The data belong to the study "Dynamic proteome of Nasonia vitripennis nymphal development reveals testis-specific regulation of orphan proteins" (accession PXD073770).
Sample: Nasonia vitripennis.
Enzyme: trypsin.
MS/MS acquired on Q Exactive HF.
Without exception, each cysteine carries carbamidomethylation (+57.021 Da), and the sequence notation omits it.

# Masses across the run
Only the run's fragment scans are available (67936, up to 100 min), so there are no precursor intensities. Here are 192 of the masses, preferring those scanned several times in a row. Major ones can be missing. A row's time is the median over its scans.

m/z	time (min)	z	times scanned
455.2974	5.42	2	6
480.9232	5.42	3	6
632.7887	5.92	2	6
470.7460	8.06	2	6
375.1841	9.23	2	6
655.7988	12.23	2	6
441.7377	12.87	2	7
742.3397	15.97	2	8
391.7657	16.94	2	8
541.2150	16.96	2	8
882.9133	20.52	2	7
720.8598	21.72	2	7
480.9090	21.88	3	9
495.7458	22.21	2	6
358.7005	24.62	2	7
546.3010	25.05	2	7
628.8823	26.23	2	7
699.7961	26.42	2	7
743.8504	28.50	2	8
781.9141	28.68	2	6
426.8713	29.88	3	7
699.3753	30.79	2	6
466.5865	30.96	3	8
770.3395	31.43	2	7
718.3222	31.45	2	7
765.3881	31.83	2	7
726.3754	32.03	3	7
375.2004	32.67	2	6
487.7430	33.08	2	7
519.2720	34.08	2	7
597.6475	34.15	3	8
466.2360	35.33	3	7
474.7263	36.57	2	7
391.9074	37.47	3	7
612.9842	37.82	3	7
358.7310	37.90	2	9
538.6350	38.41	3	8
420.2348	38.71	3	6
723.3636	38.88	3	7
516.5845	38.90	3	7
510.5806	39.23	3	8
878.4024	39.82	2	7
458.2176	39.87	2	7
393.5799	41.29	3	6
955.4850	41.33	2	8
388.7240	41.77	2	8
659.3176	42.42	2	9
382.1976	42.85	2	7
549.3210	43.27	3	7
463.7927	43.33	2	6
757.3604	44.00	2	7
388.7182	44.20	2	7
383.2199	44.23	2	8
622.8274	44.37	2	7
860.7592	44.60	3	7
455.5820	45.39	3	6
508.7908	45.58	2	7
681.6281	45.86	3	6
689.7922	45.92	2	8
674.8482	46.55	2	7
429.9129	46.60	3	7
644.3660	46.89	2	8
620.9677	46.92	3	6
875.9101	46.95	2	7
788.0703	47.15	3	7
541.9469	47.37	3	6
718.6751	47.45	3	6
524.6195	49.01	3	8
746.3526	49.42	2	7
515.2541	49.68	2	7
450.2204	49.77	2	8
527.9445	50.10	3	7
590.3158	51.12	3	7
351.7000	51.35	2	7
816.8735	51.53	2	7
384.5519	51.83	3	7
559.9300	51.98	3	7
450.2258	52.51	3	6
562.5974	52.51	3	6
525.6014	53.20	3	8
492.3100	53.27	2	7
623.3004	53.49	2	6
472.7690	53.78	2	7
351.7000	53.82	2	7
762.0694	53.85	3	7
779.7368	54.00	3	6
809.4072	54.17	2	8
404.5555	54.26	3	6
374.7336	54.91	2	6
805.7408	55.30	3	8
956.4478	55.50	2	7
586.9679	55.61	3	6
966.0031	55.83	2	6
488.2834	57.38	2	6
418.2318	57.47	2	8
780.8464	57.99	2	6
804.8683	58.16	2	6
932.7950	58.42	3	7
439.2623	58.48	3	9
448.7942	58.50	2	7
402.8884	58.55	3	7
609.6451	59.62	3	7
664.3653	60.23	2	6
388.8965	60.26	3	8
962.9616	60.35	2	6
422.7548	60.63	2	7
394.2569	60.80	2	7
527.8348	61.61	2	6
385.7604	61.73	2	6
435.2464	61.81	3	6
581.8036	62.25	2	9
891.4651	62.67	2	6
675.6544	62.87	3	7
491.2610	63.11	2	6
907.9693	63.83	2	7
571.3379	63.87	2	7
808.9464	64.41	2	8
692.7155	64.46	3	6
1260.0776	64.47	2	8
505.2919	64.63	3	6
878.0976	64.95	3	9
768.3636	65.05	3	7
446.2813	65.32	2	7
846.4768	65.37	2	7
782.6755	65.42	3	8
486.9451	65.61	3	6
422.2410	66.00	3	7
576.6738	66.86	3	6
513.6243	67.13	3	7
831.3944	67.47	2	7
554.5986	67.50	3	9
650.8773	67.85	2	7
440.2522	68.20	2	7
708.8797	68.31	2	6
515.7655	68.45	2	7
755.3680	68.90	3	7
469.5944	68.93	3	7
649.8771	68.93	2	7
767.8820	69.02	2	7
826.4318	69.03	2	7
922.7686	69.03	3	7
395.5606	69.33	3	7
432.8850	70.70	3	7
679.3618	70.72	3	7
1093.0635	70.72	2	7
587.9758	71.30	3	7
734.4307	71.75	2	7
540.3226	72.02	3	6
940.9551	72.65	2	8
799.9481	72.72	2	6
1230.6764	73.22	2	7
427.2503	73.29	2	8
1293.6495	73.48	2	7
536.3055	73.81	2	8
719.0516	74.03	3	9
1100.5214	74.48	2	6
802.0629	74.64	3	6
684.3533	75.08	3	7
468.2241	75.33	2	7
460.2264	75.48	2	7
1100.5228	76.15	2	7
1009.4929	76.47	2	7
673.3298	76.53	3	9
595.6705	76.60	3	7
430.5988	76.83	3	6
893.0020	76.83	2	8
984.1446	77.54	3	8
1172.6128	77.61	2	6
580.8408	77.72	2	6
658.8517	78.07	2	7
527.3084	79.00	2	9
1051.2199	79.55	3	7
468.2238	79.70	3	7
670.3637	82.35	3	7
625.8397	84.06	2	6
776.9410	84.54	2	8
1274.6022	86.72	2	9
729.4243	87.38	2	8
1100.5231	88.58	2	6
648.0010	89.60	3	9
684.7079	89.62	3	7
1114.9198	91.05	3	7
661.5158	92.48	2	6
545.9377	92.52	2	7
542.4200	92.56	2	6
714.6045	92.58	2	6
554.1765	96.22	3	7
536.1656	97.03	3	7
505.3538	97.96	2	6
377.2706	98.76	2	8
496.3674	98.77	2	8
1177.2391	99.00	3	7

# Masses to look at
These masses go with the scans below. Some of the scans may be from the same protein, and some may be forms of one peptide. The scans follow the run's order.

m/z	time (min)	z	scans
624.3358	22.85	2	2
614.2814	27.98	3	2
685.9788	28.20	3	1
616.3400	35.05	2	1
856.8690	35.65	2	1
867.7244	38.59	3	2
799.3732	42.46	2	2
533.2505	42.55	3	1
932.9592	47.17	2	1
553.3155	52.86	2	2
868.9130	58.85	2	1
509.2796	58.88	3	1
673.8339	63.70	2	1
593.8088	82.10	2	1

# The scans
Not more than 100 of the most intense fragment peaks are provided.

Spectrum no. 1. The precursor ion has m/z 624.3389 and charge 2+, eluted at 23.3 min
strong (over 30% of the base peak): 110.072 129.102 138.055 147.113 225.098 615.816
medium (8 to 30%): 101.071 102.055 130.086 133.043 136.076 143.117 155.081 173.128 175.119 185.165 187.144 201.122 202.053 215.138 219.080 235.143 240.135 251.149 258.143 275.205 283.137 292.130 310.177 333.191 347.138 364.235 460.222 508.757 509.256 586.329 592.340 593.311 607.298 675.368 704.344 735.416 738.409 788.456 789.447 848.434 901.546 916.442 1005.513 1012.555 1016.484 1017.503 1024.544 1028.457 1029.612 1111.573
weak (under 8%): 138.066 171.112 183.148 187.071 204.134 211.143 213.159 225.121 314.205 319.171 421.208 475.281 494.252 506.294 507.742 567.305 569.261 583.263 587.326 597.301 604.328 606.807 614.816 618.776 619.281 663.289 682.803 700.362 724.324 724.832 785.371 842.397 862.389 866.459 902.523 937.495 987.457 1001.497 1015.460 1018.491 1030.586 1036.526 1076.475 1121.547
Fragment assignments: immonium Q = 101.071 | immonium E = 102.055 | y(1)-H2O = 129.102 | y(1)-NH3 = 130.086 | y(1) = 147.113 | b(2)-CH4SO = 155.081 | b(2) = 219.080 | y(2) = 275.205 | b(3)-CH4SO = 283.137 | b(3) = 347.138 | b(4) = 460.222 | y(4) = 475.281 | y(9)-H2O(2+) = 506.294 | y(5)-H2O = 586.329 | p-CH4SO(2+) = 592.340 | y(5) = 604.328 | p-NH3(2+) = 615.816 | y(6) = 675.368 | y(7) = 788.456 | y(8) = 901.546 | y(9)-NH3 = 1012.555 | y(9) = 1029.612
Proposed sequence: AM[Oxidation]QLIAEAEKK, 99%
Source protein: Soluble NSF attachment protein (A0A7M7QDW3)

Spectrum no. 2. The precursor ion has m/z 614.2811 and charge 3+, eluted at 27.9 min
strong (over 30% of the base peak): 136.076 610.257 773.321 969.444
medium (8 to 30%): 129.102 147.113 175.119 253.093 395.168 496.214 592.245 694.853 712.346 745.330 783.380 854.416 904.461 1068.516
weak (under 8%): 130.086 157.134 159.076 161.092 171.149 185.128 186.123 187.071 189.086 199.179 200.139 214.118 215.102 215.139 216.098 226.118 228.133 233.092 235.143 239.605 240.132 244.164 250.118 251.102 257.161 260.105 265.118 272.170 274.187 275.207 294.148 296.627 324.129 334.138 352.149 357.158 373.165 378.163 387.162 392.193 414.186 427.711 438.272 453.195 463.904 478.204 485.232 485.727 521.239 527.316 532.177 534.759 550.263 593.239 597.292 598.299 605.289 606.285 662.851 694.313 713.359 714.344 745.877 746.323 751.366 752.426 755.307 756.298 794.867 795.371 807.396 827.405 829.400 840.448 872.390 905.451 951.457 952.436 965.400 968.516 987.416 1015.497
Fragment assignments: y(1)-H2O = 129.102 | y(1)-NH3 = 130.086 | immonium Y = 136.076 | y(1) = 147.113 | internal DA-CO = 159.076 | internal DA = 187.071 | internal VD = 215.102 | internal TN = 216.098 | b(5)-H2O(2+) = 239.605 | b(2) = 253.093 | y(2) = 275.207 | b(6)-H2O(2+) = 296.627 | b(3) = 324.129 | b(7)-H2O(2+) = 378.163 | b(7)(2+) = 387.162 | y(6)(2+) = 392.193 | b(4) = 395.168 | y(7)(2+) = 427.711 | y(3) = 438.272 | b(5)-H2O = 478.204 | y(8)(2+) = 485.232 | b(5) = 496.214 | y(9)(2+) = 534.759 | b(6)-H2O = 592.245 | y(4) = 598.299 | b(6) = 610.257 | y(5) = 712.346 | a(7) = 745.330 | b(7)-H2O = 755.307 | b(7)-NH3 = 756.298 | b(7) = 773.321 | y(6) = 783.380 | y(14)(2+) = 794.867 | y(14)(2+) M+1 = 795.371 | y(7) = 854.416 | b(8) = 872.390 | y(8) = 969.444 | b(9) = 987.416 | y(9) = 1068.516
Proposed sequence: HDAATNYVDAANCYKK, 99%
Source protein: Soluble NSF attachment protein (A0A7M7QDW3)

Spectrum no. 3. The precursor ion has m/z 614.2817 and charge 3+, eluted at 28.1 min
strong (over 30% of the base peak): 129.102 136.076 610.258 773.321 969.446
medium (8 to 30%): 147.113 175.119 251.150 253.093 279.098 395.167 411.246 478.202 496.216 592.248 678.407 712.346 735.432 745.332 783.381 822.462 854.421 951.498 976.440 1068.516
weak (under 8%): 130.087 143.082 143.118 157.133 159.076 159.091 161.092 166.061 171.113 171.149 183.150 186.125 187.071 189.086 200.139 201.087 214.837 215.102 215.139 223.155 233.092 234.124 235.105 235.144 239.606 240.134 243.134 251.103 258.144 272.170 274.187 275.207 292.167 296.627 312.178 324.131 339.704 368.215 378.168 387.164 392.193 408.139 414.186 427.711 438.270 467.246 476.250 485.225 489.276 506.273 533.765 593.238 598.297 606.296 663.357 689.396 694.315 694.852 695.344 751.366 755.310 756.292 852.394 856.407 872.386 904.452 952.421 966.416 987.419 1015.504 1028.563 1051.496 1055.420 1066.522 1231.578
The same precursor as scan 2 and at about the same time. The peaks in common include that scan's y(5), y(6), y(6)(2+), y(7), y(7)(2+), y(8), y(8)(2+) and y(9).
Fragment assignments: y(1)-H2O = 129.102 | y(1)-NH3 = 130.087 | immonium Y = 136.076 | internal AA = 143.082 | y(1) = 147.113 | internal DA-CO = 159.076 | internal DA = 187.071 | internal VD = 215.102 | b(5)-H2O(2+) = 239.606 | b(2) = 253.093 | y(2) = 275.207 | internal YK = 292.167 | b(6)-H2O(2+) = 296.627 | b(3) = 324.131 | internal YVD = 378.168 | b(7)(2+) = 387.164 | y(6)(2+) = 392.193 | b(4) = 395.167 | y(7)(2+) = 427.711 | y(3) = 438.270 | b(5)-H2O = 478.202 | y(8)(2+) = 485.225 | b(5) = 496.216 | b(6)-H2O = 592.248 | b(6)-NH3 = 593.238 | y(4) = 598.297 | b(6) = 610.258 | y(5) = 712.346 | a(7) = 745.332 | b(7)-H2O = 755.310 | b(7)-NH3 = 756.292 | b(7) = 773.321 | y(6) = 783.381 | y(15)(2+) = 852.394 | y(7) = 854.421 | b(8) = 872.386 | y(8)-NH3 = 952.421 | y(8) = 969.446 | b(9) = 987.419 | y(9)-NH3 = 1051.496 | y(9) = 1068.516 | y(10) = 1231.578
Proposed sequence: HDAATNYVDAANCYKK, 99%
Source protein: Soluble NSF attachment protein (A0A7M7QDW3)

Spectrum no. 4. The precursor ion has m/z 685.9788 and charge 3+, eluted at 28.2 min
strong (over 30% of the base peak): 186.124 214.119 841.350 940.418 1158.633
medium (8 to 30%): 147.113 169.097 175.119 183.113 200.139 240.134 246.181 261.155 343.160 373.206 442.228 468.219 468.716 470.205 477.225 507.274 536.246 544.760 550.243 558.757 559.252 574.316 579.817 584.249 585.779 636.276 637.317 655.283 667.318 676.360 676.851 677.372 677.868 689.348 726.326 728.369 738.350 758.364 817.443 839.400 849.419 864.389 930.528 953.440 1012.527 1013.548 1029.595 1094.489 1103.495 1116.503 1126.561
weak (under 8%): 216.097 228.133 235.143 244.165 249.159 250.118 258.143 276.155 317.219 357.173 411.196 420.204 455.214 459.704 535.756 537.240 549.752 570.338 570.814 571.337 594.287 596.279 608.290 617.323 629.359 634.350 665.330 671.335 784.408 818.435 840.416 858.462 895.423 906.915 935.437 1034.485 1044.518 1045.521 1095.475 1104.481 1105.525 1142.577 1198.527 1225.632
Fragment assignments: y(1) = 147.113 | b(3) = 216.097 | internal VDAA = 357.173 | b(9)-H2O(2+) = 411.196 | b(9)(2+) = 420.204 | b(10)-H2O(2+) = 468.219 | b(10)-NH3(2+) = 468.716 | y(3) = 470.205 | b(10)(2+) = 477.225 | b(11)-H2O(2+) = 549.752 | b(11)-NH3(2+) = 550.243 | b(11)(2+) = 558.757 | y(4) = 584.249 | b(6) = 596.279 | b(12)(2+) = 608.290 | y(5) = 655.283 | b(7) = 667.318 | y(6) = 726.326 | b(8) = 738.350 | b(9) = 839.400 | y(7) = 841.350 | b(10)-H2O = 935.437 | y(8) = 940.418 | b(10) = 953.440 | b(11) = 1116.503
Proposed sequence: AGSKHDAATNYVDAANCYK, 99%
Source protein: Soluble NSF attachment protein (A0A7M7QDW3)

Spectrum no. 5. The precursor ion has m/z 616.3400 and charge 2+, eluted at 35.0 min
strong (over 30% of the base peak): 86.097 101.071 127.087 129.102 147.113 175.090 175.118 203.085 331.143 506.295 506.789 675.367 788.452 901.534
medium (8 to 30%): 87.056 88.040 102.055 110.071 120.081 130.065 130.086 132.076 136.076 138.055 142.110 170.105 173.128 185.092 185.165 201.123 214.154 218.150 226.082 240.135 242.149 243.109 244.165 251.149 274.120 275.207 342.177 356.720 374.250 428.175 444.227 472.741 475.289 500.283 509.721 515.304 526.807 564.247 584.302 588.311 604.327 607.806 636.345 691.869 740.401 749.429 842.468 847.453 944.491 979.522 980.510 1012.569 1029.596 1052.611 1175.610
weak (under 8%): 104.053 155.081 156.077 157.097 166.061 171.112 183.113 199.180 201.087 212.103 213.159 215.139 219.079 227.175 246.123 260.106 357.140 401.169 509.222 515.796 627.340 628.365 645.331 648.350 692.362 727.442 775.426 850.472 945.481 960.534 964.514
Relative to scan 1, the neutral mass is about 16.00 Da lighter. Shared peaks include that scan's y(1), y(2), y(4), y(5), y(6), y(7), y(8) and y(9). Moved by the same mass: that scan's b(2) to 203.085, b(3) to 331.143, b(4) to 444.227.
Fragment assignments: immonium L/I = 86.097 | immonium Q = 101.071 | immonium E = 102.055 | immonium M = 104.053 | y(1)-H2O = 129.102 | y(1)-NH3 = 130.086 | y(1) = 147.113 | a(2) = 175.090 | b(2) = 203.085 | y(2) = 275.207 | b(3) = 331.143 | internal AEAE = 401.169 | b(4) = 444.227 | y(4) = 475.289 | y(9)-H2O(2+) = 506.295 | y(9)-NH3(2+) = 506.789 | y(9)(2+) = 515.304 | y(5) = 604.327 | y(6) = 675.367 | y(7) = 788.452 | y(8) = 901.534 | y(9)-NH3 = 1012.569 | y(9) = 1029.596
Proposed sequence: AMQLIAEAEKK, 99%
Source protein: Soluble NSF attachment protein (A0A7M7QDW3)
Probable second peptide in the scan: NQVAM[Oxidation]NPNNTIFDAKR/3 at m/z 616.97, with y(1) = 175.118 | b(2) = 243.109 | b(3) = 342.177 | y(3) = 374.250 | y(5) = 636.345 | y(6) = 749.429 | y(7) = 850.472 | y(8) = 964.514 | y(10) = 1175.610

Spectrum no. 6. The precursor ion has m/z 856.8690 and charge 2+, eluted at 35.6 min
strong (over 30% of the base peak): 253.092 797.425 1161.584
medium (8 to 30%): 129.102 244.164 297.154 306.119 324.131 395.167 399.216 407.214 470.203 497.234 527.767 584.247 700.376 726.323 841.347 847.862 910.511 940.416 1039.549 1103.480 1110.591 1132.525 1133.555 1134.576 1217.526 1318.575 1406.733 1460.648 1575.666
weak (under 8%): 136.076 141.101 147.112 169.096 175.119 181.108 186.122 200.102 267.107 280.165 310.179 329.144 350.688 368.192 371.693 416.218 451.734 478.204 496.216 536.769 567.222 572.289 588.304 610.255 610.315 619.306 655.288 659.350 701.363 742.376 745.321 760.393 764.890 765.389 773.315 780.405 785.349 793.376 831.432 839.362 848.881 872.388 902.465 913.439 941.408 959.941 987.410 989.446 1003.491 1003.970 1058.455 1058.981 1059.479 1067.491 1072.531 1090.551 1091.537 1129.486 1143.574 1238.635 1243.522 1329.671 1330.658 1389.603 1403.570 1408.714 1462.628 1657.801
Compared with scan 2, the neutral mass is about 128.10 Da lighter. Shared peaks include scan 2's b(3), b(4), b(5), b(6), b(7), b(8), b(9) and y(1). Moved by the same mass: scan 2's y(3) to 310.179 (y(2) here), y(4) to 470.203 (y(3) here), y(5) to 584.247 (y(4) here), y(6) to 655.288 (y(5) here), y(7) to 726.323 (y(6) here).
Fragment assignments: y(1)-H2O = 129.102 | immonium Y = 136.076 | y(1) = 147.112 | b(2) = 253.092 | b(3)-H2O = 306.119 | y(2) = 310.179 | b(3) = 324.131 | b(4) = 395.167 | y(3) = 470.203 | b(5)-H2O = 478.204 | b(5) = 496.216 | y(4)-NH3 = 567.222 | y(4) = 584.247 | b(6) = 610.255 | y(5) = 655.288 | y(6) = 726.323 | a(7) = 745.321 | b(7) = 773.315 | y(7) = 841.347 | p-H2O(2+) = 847.862 | b(8) = 872.388 | y(8) = 940.416 | b(9) = 987.410 | b(10) = 1058.455 | y(9) = 1103.480 | b(11) = 1129.486 | y(10) = 1217.526 | b(12) = 1243.522 | y(11) = 1318.575 | y(12) = 1389.603 | b(13) = 1403.570 | y(13) = 1460.648 | y(14) = 1575.666
Proposed sequence: HDAATNYVDAANCYK, 99%
Source protein: Soluble NSF attachment protein (A0A7M7QDW3)

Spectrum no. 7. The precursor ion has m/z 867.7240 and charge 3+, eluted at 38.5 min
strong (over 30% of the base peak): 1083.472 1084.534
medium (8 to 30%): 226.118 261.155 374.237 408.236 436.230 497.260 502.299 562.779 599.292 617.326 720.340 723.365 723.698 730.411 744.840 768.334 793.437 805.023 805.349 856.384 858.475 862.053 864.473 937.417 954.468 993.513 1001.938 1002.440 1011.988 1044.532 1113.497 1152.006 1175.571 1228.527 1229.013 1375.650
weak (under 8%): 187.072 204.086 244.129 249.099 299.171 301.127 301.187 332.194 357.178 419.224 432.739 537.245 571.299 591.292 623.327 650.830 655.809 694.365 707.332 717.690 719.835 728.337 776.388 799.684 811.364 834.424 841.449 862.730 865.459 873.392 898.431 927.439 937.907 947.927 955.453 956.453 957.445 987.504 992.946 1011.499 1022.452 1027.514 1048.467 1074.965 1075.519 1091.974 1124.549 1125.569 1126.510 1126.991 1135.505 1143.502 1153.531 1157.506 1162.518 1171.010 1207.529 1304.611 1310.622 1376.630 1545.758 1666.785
Fragment assignments: y(2)-NH3 = 244.129 | y(2) = 261.155 | b(3) = 299.171 | y(3) = 332.194 | a(4) = 408.236 | y(4) = 419.224 | b(4) = 436.230 | a(5) = 571.299 | b(5) = 599.292 | y(7) = 707.332 | b(6) = 728.337 | y(13)(2+) = 744.840 | y(20)(3+) = 768.334 | b(7) = 856.384 | p-NH3(3+) = 862.053 | y(16)(2+) = 873.392 | b(8) = 927.439 | y(17)(2+) = 937.417 | b(16)(2+) = 947.927 | y(18)-H2O(2+) = 992.946 | y(18)(2+) = 1001.938 | y(18)(2+) M+1 = 1002.440 | y(10) = 1022.452 | b(18)(2+) = 1048.467 | y(19)-NH3(2+) = 1074.965 | y(19)(2+) = 1083.472 | b(19)(2+) = 1091.974 | b(10) = 1113.497 | b(20)-NH3(2+) = 1126.991 | b(20)(2+) = 1135.505 | y(20)-NH3(2+) = 1143.502 | y(20)(2+) = 1152.006 | b(21)(2+) = 1171.010 | y(21)-NH3(2+) = 1207.529
Proposed sequence: AVQHYEQAADYFRGEESNSSANK, 99%
Source protein: Soluble NSF attachment protein (A0A7M7QDW3)

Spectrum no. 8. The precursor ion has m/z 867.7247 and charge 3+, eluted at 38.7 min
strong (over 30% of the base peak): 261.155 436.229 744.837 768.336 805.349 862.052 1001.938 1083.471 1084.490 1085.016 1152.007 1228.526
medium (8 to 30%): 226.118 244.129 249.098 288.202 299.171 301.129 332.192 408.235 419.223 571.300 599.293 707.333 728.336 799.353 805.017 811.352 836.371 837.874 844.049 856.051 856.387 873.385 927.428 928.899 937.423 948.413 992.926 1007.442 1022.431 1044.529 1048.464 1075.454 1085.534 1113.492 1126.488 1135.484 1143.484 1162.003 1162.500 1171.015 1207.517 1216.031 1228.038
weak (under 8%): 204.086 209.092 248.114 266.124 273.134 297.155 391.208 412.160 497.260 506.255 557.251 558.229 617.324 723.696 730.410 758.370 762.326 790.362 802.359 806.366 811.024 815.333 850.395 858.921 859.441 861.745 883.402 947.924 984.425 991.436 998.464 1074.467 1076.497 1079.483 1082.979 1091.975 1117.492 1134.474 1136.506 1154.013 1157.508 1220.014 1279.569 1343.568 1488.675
The same precursor as scan 7 and at about the same time. Recurring here: scan 7's y(10), y(13)(2+), y(16)(2+), y(17)(2+), y(18)(2+), y(19)(2+), y(20)(2+) and y(20)(3+).
Fragment assignments: y(2)-NH3 = 244.129 | y(2) = 261.155 | internal QH = 266.124 | internal HY-CO = 273.134 | b(3) = 299.171 | internal HY = 301.129 | y(3) = 332.192 | a(4) = 408.235 | y(4) = 419.223 | b(4) = 436.229 | y(5) = 506.255 | b(10)(2+) = 557.251 | internal QHYE = 558.229 | a(5) = 571.300 | b(5) = 599.293 | y(7) = 707.333 | b(6) = 728.336 | y(13)(2+) = 744.837 | y(20)(3+) = 768.336 | b(13)(2+) = 790.362 | y(14)(2+) = 802.359 | y(21)(3+) = 811.024 | y(21)(3+) M+1 = 811.352 | y(8) = 836.371 | y(15)(2+) = 837.874 | y(22)(3+) = 844.049 | b(7) = 856.387 | p-NH3(3+) = 862.052 | y(16)(2+) = 873.385 | b(15)(2+) = 883.402 | b(8) = 927.428 | y(17)-NH3(2+) = 928.899 | y(17)(2+) = 937.423 | b(16)(2+) = 947.924 | b(17)(2+) = 991.436 | y(18)-H2O(2+) = 992.926 | b(9) = 998.464 | y(18)(2+) = 1001.938 | y(10) = 1022.431 | b(18)(2+) = 1048.464 | y(19)-H2O(2+) = 1074.467 | b(19)-H2O(2+) = 1082.979 | y(19)(2+) = 1083.471 | b(19)(2+) = 1091.975 | b(10) = 1113.492 | b(20)-H2O(2+) = 1126.488 | b(20)(2+) = 1135.484 | y(20)-NH3(2+) = 1143.484 | y(20)(2+) = 1152.007 | b(21)-H2O(2+) = 1162.003 | b(21)-NH3(2+) = 1162.500 | b(21)(2+) = 1171.015 | y(21)-NH3(2+) = 1207.517 | y(21)(2+) = 1216.031 | b(22)(2+) = 1228.038 | y(13) = 1488.675
Proposed sequence: AVQHYEQAADYFRGEESNSSANK, 99%
Source protein: Soluble NSF attachment protein (A0A7M7QDW3)

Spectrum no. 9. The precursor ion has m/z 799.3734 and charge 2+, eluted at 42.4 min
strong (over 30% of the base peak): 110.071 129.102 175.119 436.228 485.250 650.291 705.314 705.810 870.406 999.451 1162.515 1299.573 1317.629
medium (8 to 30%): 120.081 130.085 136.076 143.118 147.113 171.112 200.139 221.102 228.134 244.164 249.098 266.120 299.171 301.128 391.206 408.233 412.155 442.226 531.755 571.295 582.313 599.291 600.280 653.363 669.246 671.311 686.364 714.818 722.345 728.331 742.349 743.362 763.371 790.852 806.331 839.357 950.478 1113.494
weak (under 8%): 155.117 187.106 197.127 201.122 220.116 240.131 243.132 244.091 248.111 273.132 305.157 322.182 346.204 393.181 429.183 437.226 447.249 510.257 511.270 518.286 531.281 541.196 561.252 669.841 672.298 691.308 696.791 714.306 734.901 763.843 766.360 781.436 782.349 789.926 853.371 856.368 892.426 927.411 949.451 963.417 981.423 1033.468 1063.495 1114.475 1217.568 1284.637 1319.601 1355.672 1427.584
Compared with scan 7, the neutral mass is about 1003.42 Da lighter. The peaks in common include scan 7's b(3), b(4), b(5), b(6) and b(10). Moved by the same mass, divided by the ion's charge: that scan's y(20)(2+) to 650.291 (y(10)(2+) here).
Fragment assignments: immonium H = 110.071 | immonium F = 120.081 | immonium Y = 136.076 | a(2) = 143.118 | b(2) = 171.112 | y(1) = 175.119 | internal VQ-CO = 200.139 | internal VQ = 228.134 | internal HY-CO = 273.132 | b(3) = 299.171 | internal HY = 301.128 | y(2)-NH3 = 305.157 | a(4) = 408.233 | b(4) = 436.228 | y(3) = 485.250 | a(5) = 571.295 | b(5) = 599.291 | y(4) = 600.280 | y(10)(2+) = 650.291 | y(5) = 671.311 | y(11)-H2O(2+) = 705.314 | y(11)-NH3(2+) = 705.810 | b(6) = 728.331 | y(6) = 742.349 | p-NH3(2+) = 790.852 | y(7) = 870.406 | y(8) = 999.451 | b(10) = 1113.494 | y(9) = 1162.515 | y(10) = 1299.573
Proposed sequence: AVQHYEQAADYFR, 99%
Source protein: Soluble NSF attachment protein (A0A7M7QDW3)

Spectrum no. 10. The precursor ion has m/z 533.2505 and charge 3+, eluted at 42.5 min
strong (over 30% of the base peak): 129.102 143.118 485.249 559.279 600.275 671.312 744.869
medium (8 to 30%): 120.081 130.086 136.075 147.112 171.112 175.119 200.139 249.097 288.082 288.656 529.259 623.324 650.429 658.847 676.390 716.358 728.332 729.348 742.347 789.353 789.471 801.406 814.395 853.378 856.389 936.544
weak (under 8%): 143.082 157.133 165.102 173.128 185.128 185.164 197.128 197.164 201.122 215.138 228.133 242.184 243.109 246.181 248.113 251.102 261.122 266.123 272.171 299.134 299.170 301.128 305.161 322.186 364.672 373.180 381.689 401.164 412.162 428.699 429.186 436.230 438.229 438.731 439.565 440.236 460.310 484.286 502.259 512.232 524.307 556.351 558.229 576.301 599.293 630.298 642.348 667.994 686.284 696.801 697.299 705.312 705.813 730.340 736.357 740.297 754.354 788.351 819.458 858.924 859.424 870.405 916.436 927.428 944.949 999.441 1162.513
Same neutral mass as scan 9, in a different charge state and at about the same time. Shared peaks include scan 9's y(1), y(3), y(4), y(5), y(6), y(7), y(8) and y(9).
Fragment assignments: immonium F = 120.081 | immonium Y = 136.075 | a(2) = 143.118 | b(2) = 171.112 | y(1) = 175.119 | b(3) = 299.170 | y(2)-NH3 = 305.161 | y(2) = 322.186 | b(6)(2+) = 364.672 | b(7)(2+) = 428.699 | internal QHY = 429.186 | b(4) = 436.230 | y(3) = 485.249 | internal QHYE = 558.229 | b(5) = 599.293 | y(4) = 600.275 | y(5) = 671.312 | y(11)-H2O(2+) = 705.312 | y(11)-NH3(2+) = 705.813 | b(6) = 728.332 | y(6) = 742.347 | y(7)-NH3 = 853.378 | b(7) = 856.389 | y(7) = 870.405 | b(8) = 927.428 | y(8) = 999.441 | y(9) = 1162.513
Proposed sequence: AVQHYEQAADYFR, 99%
Source protein: Soluble NSF attachment protein (A0A7M7QDW3)

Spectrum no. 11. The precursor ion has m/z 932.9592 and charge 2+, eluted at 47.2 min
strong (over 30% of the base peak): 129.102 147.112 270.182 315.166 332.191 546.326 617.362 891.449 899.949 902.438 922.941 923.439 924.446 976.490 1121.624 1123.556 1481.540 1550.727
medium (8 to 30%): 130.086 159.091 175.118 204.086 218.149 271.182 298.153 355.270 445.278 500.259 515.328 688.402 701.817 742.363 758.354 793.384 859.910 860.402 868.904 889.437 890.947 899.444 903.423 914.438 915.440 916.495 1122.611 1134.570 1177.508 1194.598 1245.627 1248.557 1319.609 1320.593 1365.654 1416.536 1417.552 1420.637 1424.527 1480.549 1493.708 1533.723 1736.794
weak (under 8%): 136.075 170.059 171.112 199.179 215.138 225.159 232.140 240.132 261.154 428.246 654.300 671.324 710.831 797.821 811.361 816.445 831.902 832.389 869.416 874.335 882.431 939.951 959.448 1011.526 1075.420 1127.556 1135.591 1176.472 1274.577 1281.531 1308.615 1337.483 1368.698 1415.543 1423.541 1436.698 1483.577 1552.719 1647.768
Fragment assignments: y(1)-H2O = 129.102 | y(1)-NH3 = 130.086 | y(1) = 147.112 | immonium W = 159.091 | internal TL = 215.138 | y(2) = 218.149 | b(2)-NH3 = 298.153 | y(3)-NH3 = 315.166 | y(3) = 332.191 | y(4)-NH3 = 428.246 | y(4) = 445.278 | b(5) = 500.259 | y(5) = 546.326 | y(6) = 617.362 | b(7)-NH3 = 654.300 | b(7) = 671.324 | y(7) = 688.402 | b(14)-H2O(2+) = 701.817 | b(14)(2+) = 710.831 | b(8) = 742.363 | b(15)-H2O(2+) = 758.354 | y(8) = 816.445 | b(17)(2+) = 859.910 | y(17)-NH3(2+) = 860.402 | y(17)(2+) = 868.904 | b(9) = 889.437 | p-NH3(2+) = 924.446 | y(9)-NH3 = 959.448 | y(9) = 976.490 | y(10) = 1123.556 | b(11) = 1177.508 | y(11) = 1194.598 | b(12) = 1248.557 | y(12) = 1308.615 | b(13) = 1319.609 | y(13) = 1365.654 | b(14) = 1420.637 | y(14) = 1436.698 | y(15) = 1493.708 | b(15) = 1533.723 | y(16) = 1550.727 | b(16) = 1647.768 | y(17) = 1736.794
Proposed sequence: KWGGAGNAFCQAATLNAK, 99%
Source protein: Soluble NSF attachment protein (A0A7M7QDW3)

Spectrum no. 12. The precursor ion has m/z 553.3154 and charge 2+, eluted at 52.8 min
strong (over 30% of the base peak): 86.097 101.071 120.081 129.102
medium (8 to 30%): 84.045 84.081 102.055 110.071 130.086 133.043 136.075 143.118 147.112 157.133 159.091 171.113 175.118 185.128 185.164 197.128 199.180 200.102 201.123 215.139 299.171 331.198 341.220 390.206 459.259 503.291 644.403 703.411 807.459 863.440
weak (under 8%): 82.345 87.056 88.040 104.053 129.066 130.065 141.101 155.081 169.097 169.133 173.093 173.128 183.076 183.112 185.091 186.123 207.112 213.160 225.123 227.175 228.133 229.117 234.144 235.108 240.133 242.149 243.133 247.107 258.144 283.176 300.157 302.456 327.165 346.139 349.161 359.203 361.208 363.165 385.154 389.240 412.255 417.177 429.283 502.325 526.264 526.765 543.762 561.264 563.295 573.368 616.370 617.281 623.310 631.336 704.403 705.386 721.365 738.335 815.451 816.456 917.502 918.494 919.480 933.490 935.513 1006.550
Fragment assignments: immonium E-H2O = 84.045 | immonium K-NH3 = 84.081 | immonium L/I = 86.097 | immonium Q = 101.071 | immonium E = 102.055 | y(1)-H2O = 129.102 | y(1)-NH3 = 130.086 | immonium Y = 136.075 | a(2) = 143.118 | y(1) = 147.112 | b(2) = 171.113 | y(2)-H2O = 258.144 | b(3) = 299.171 | internal AQY = 363.165 | y(3) = 389.240 | y(8)-H2O(2+) = 459.259 | y(4) = 502.325 | y(5) = 573.368 | y(6) = 644.403 | y(7) = 807.459 | y(8)-H2O = 917.502 | y(8)-NH3 = 918.494 | y(8) = 935.513 | y(9) = 1006.550
Proposed sequence: VAQYAALLEK, 99%
Source protein: Soluble NSF attachment protein (A0A7M7QDW3)

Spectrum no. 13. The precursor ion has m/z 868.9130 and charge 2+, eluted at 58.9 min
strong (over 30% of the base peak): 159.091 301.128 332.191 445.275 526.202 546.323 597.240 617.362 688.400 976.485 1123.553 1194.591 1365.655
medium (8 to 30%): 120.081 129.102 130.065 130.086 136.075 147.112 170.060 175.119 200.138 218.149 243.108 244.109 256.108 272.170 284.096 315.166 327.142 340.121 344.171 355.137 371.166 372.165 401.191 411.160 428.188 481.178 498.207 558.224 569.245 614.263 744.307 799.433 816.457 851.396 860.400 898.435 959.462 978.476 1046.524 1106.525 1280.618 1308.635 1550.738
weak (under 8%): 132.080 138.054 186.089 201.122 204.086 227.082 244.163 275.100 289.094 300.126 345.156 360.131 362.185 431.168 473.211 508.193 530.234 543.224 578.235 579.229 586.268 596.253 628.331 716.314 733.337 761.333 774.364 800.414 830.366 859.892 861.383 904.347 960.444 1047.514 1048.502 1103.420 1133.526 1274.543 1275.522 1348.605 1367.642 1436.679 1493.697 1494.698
Compared with scan 11, the neutral mass is about 128.09 Da lighter. Recurring here: that scan's y(9), y(10), y(11), y(12), y(13), y(14), y(15) and y(16). Moved by the same mass: scan 11's b(5) to 372.165 (b(4) here), b(7) to 543.224 (b(6) here), b(8) to 614.263 (b(7) here), b(9) to 761.333 (b(8) here).
Fragment assignments: immonium F = 120.081 | y(1)-H2O = 129.102 | y(1)-NH3 = 130.086 | y(1) = 147.112 | immonium W = 159.091 | y(2)-H2O = 200.138 | y(2)-NH3 = 201.122 | y(2) = 218.149 | internal AGN = 243.108 | b(2) = 244.109 | internal CQ = 289.094 | b(3) = 301.128 | y(3)-NH3 = 315.166 | y(3) = 332.191 | a(4) = 344.171 | internal CQA = 360.131 | b(4) = 372.165 | internal CQAA = 431.168 | y(4) = 445.275 | b(6)-NH3 = 526.202 | b(6) = 543.224 | y(5) = 546.323 | a(7) = 586.268 | b(7)-H2O = 596.253 | b(7)-NH3 = 597.240 | b(7) = 614.263 | y(6) = 617.362 | y(7) = 688.400 | a(8) = 733.337 | b(8)-NH3 = 744.307 | b(8) = 761.333 | y(8)-NH3 = 799.433 | y(8) = 816.457 | p-NH3(2+) = 860.400 | b(9)-NH3 = 904.347 | y(9)-NH3 = 959.462 | y(9) = 976.485 | y(10)-NH3 = 1106.525 | y(10) = 1123.553 | y(11) = 1194.591 | b(13)-H2O = 1274.543 | b(13)-NH3 = 1275.522 | y(12) = 1308.635 | y(13) = 1365.655 | y(14) = 1436.679 | y(15) = 1493.697 | y(15) M+1 = 1494.698 | y(16) = 1550.738
Proposed sequence: WGGAGNAFCQAATLNAK, 99%
Source protein: Soluble NSF attachment protein (A0A7M7QDW3)

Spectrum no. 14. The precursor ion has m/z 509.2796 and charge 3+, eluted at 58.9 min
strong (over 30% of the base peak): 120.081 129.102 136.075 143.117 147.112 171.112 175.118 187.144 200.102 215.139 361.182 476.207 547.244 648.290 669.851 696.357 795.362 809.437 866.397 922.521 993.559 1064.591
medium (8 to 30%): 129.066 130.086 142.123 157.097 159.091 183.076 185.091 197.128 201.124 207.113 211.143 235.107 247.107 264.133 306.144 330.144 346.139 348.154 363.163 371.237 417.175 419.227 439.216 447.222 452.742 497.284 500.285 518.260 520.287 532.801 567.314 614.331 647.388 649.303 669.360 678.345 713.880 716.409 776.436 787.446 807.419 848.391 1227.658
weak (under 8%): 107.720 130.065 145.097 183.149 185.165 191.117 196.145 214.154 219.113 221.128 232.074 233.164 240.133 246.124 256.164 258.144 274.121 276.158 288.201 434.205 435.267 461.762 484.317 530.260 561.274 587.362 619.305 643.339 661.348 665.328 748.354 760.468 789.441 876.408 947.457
Compared with scan 12, this peptide measures about 420.20 Da heavier. Shared peaks include scan 12's b(2) and y(1). Shifted by that mass: scan 12's y(3) to 809.437 (y(6) here), y(4) to 922.521 (y(7) here), y(5) to 993.559 (y(8) here), y(6) to 1064.591 (y(9) here), y(7) to 1227.658 (y(10) here).
Fragment assignments: y(1)-H2O = 129.102 | y(1)-NH3 = 130.086 | immonium Y = 136.075 | a(2) = 143.117 | y(1) = 147.112 | b(2) = 171.112 | internal AAL = 256.164 | y(2)-H2O = 258.144 | y(2) = 276.158 | internal YAA = 306.144 | internal AQY = 363.163 | internal YAAL = 419.227 | internal AQYA = 434.205 | y(3) = 439.216 | y(7)(2+) = 461.762 | y(8)(2+) = 497.284 | y(9)(2+) = 532.801 | y(4) = 567.314 | y(10)(2+) = 614.331 | y(11)-H2O(2+) = 669.360 | y(11)-NH3(2+) = 669.851 | y(5)-H2O = 678.345 | y(5) = 696.357 | y(12)(2+) = 713.880 | y(6) = 809.437 | y(7) = 922.521 | y(8) = 993.559 | y(9) = 1064.591 | y(10) = 1227.658
Proposed sequence: VAQYAALLEKYEK, 99%
Source protein: Soluble NSF attachment protein (A0A7M7QDW3)
Probable second peptide in the scan: ITPSYVAFTADGER/3 at m/z 509.59, with y(1) = 175.118 | b(2) = 215.139 | y(3) = 361.182 | y(4) = 476.207 | y(5) = 547.244 | y(6) = 648.290 | y(7) = 795.362 | y(8) = 866.397

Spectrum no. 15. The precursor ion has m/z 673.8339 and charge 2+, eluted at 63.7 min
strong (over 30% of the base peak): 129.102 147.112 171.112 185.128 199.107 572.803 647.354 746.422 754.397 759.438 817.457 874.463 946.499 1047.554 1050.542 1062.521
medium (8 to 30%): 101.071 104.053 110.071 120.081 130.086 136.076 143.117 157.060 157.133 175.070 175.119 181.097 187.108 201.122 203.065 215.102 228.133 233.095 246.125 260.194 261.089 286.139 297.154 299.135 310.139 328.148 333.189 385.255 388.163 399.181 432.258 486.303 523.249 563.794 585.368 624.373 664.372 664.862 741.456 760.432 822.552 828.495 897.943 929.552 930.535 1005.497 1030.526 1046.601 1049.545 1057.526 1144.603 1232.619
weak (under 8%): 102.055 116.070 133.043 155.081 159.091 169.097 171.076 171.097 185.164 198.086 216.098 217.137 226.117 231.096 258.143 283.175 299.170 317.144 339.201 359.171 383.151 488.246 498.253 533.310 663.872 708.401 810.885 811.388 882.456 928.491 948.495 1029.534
Fragment assignments: immonium E = 102.055 | y(1)-H2O = 129.102 | y(1)-NH3 = 130.086 | immonium C(cam) = 133.043 | y(1) = 147.112 | a(2) = 175.070 | b(2) = 203.065 | y(2) = 260.194 | internal PTE-H2O = 310.139 | internal PTE = 328.148 | b(4)-H2O = 383.151 | internal NCL = 388.163 | internal PTEAV = 498.253 | y(4) = 533.310 | y(10)-H2O(2+) = 563.794 | y(10)(2+) = 572.803 | y(5) = 647.354 | y(6) = 746.422 | y(7) = 817.457 | y(8)-H2O = 928.491 | y(8) = 946.499 | y(9)-H2O = 1029.534 | y(9)-NH3 = 1030.526 | y(9) = 1047.554 | y(10) = 1144.603
Proposed sequence: SDPTEAVNCLLK, 99%
Source protein: Soluble NSF attachment protein (A0A7M7QDW3)
Probable second peptide in the scan: IGIGMDSSVTPLR/2 at m/z 673.36, with b(2) = 171.112 | y(1) = 175.119 | y(3) = 385.255 | y(4) = 486.303 | y(5) = 585.368 | y(7) = 759.438 | y(8) = 874.463 | y(9) = 1005.497 | y(10) = 1062.521 | y(12) = 1232.619

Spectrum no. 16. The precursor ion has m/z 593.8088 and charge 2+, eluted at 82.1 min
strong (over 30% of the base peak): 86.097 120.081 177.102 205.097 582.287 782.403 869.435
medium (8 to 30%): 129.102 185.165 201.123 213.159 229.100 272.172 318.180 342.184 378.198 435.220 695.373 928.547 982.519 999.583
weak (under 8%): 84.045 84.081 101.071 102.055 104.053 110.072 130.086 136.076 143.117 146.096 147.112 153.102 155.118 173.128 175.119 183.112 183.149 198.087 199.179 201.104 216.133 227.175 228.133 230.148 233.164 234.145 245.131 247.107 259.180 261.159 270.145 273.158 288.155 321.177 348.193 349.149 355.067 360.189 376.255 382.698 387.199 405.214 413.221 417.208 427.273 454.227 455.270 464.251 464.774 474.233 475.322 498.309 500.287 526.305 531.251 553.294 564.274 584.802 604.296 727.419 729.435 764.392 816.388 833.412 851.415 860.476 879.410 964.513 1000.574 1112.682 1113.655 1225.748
Fragment assignments: immonium K-NH3 = 84.081 | immonium L/I = 86.097 | immonium F = 120.081 | y(1)-H2O = 129.102 | y(1)-NH3 = 130.086 | y(1) = 147.112 | internal LS-CO = 173.128 | a(2) = 177.102 | internal LS-H2O = 183.112 | internal LS = 201.123 | b(2) = 205.097 | y(2)-H2O = 216.133 | internal FL-CO = 233.164 | y(2) = 234.145 | internal FL = 261.159 | internal LSS-H2O = 270.145 | internal LSS = 288.155 | b(3) = 318.180 | y(3) = 321.177 | y(7)(2+) = 348.193 | internal FGGS = 349.149 | y(4)-H2O = 360.189 | y(4) = 378.198 | y(8)-H2O(2+) = 382.698 | b(4)-H2O = 387.199 | b(4) = 405.214 | y(5)-H2O = 417.208 | y(5) = 435.220 | b(5)-H2O = 474.233 | y(6)-H2O = 564.274 | y(6) = 582.287 | p-H2O(2+) = 584.802 | y(7) = 695.373 | y(8)-H2O = 764.392 | y(8) = 782.403 | y(9) = 869.435 | y(10)-H2O = 964.513 | y(10) = 982.519
Proposed sequence: GFLSSLFGGSSK, 99%
Source protein: Soluble NSF attachment protein (A0A7M7QDW3)

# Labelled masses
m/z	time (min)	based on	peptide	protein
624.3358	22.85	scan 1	AM[Oxidation]QLIAEAEKK	Soluble NSF attachment protein (A0A7M7QDW3)
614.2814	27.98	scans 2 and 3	HDAATNYVDAANCYKK	Soluble NSF attachment protein (A0A7M7QDW3)
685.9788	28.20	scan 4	AGSKHDAATNYVDAANCYK	Soluble NSF attachment protein (A0A7M7QDW3)
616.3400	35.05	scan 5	AMQLIAEAEKK	Soluble NSF attachment protein (A0A7M7QDW3)
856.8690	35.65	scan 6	HDAATNYVDAANCYK	Soluble NSF attachment protein (A0A7M7QDW3)
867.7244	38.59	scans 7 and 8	AVQHYEQAADYFRGEESNSSANK	Soluble NSF attachment protein (A0A7M7QDW3)
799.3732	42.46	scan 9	AVQHYEQAADYFR	Soluble NSF attachment protein (A0A7M7QDW3)
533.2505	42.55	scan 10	AVQHYEQAADYFR	Soluble NSF attachment protein (A0A7M7QDW3)
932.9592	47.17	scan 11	KWGGAGNAFCQAATLNAK	Soluble NSF attachment protein (A0A7M7QDW3)
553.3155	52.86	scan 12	VAQYAALLEK	Soluble NSF attachment protein (A0A7M7QDW3)
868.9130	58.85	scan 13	WGGAGNAFCQAATLNAK	Soluble NSF attachment protein (A0A7M7QDW3)
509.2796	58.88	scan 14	VAQYAALLEKYEK	Soluble NSF attachment protein (A0A7M7QDW3)
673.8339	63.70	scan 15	SDPTEAVNCLLK	Soluble NSF attachment protein (A0A7M7QDW3)
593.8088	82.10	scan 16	GFLSSLFGGSSK	Soluble NSF attachment protein (A0A7M7QDW3)

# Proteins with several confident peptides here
- Scans 1, 2, 3, 4, 5, 6, 7, 8, 9, 10, 11, 12, 13, 14, 15 and 16: 12 peptides of Soluble NSF attachment protein (A0A7M7QDW3). These scans cover residues 8-18, 23-34, 54-103, 138-160 and 165-177 of its 291 residues.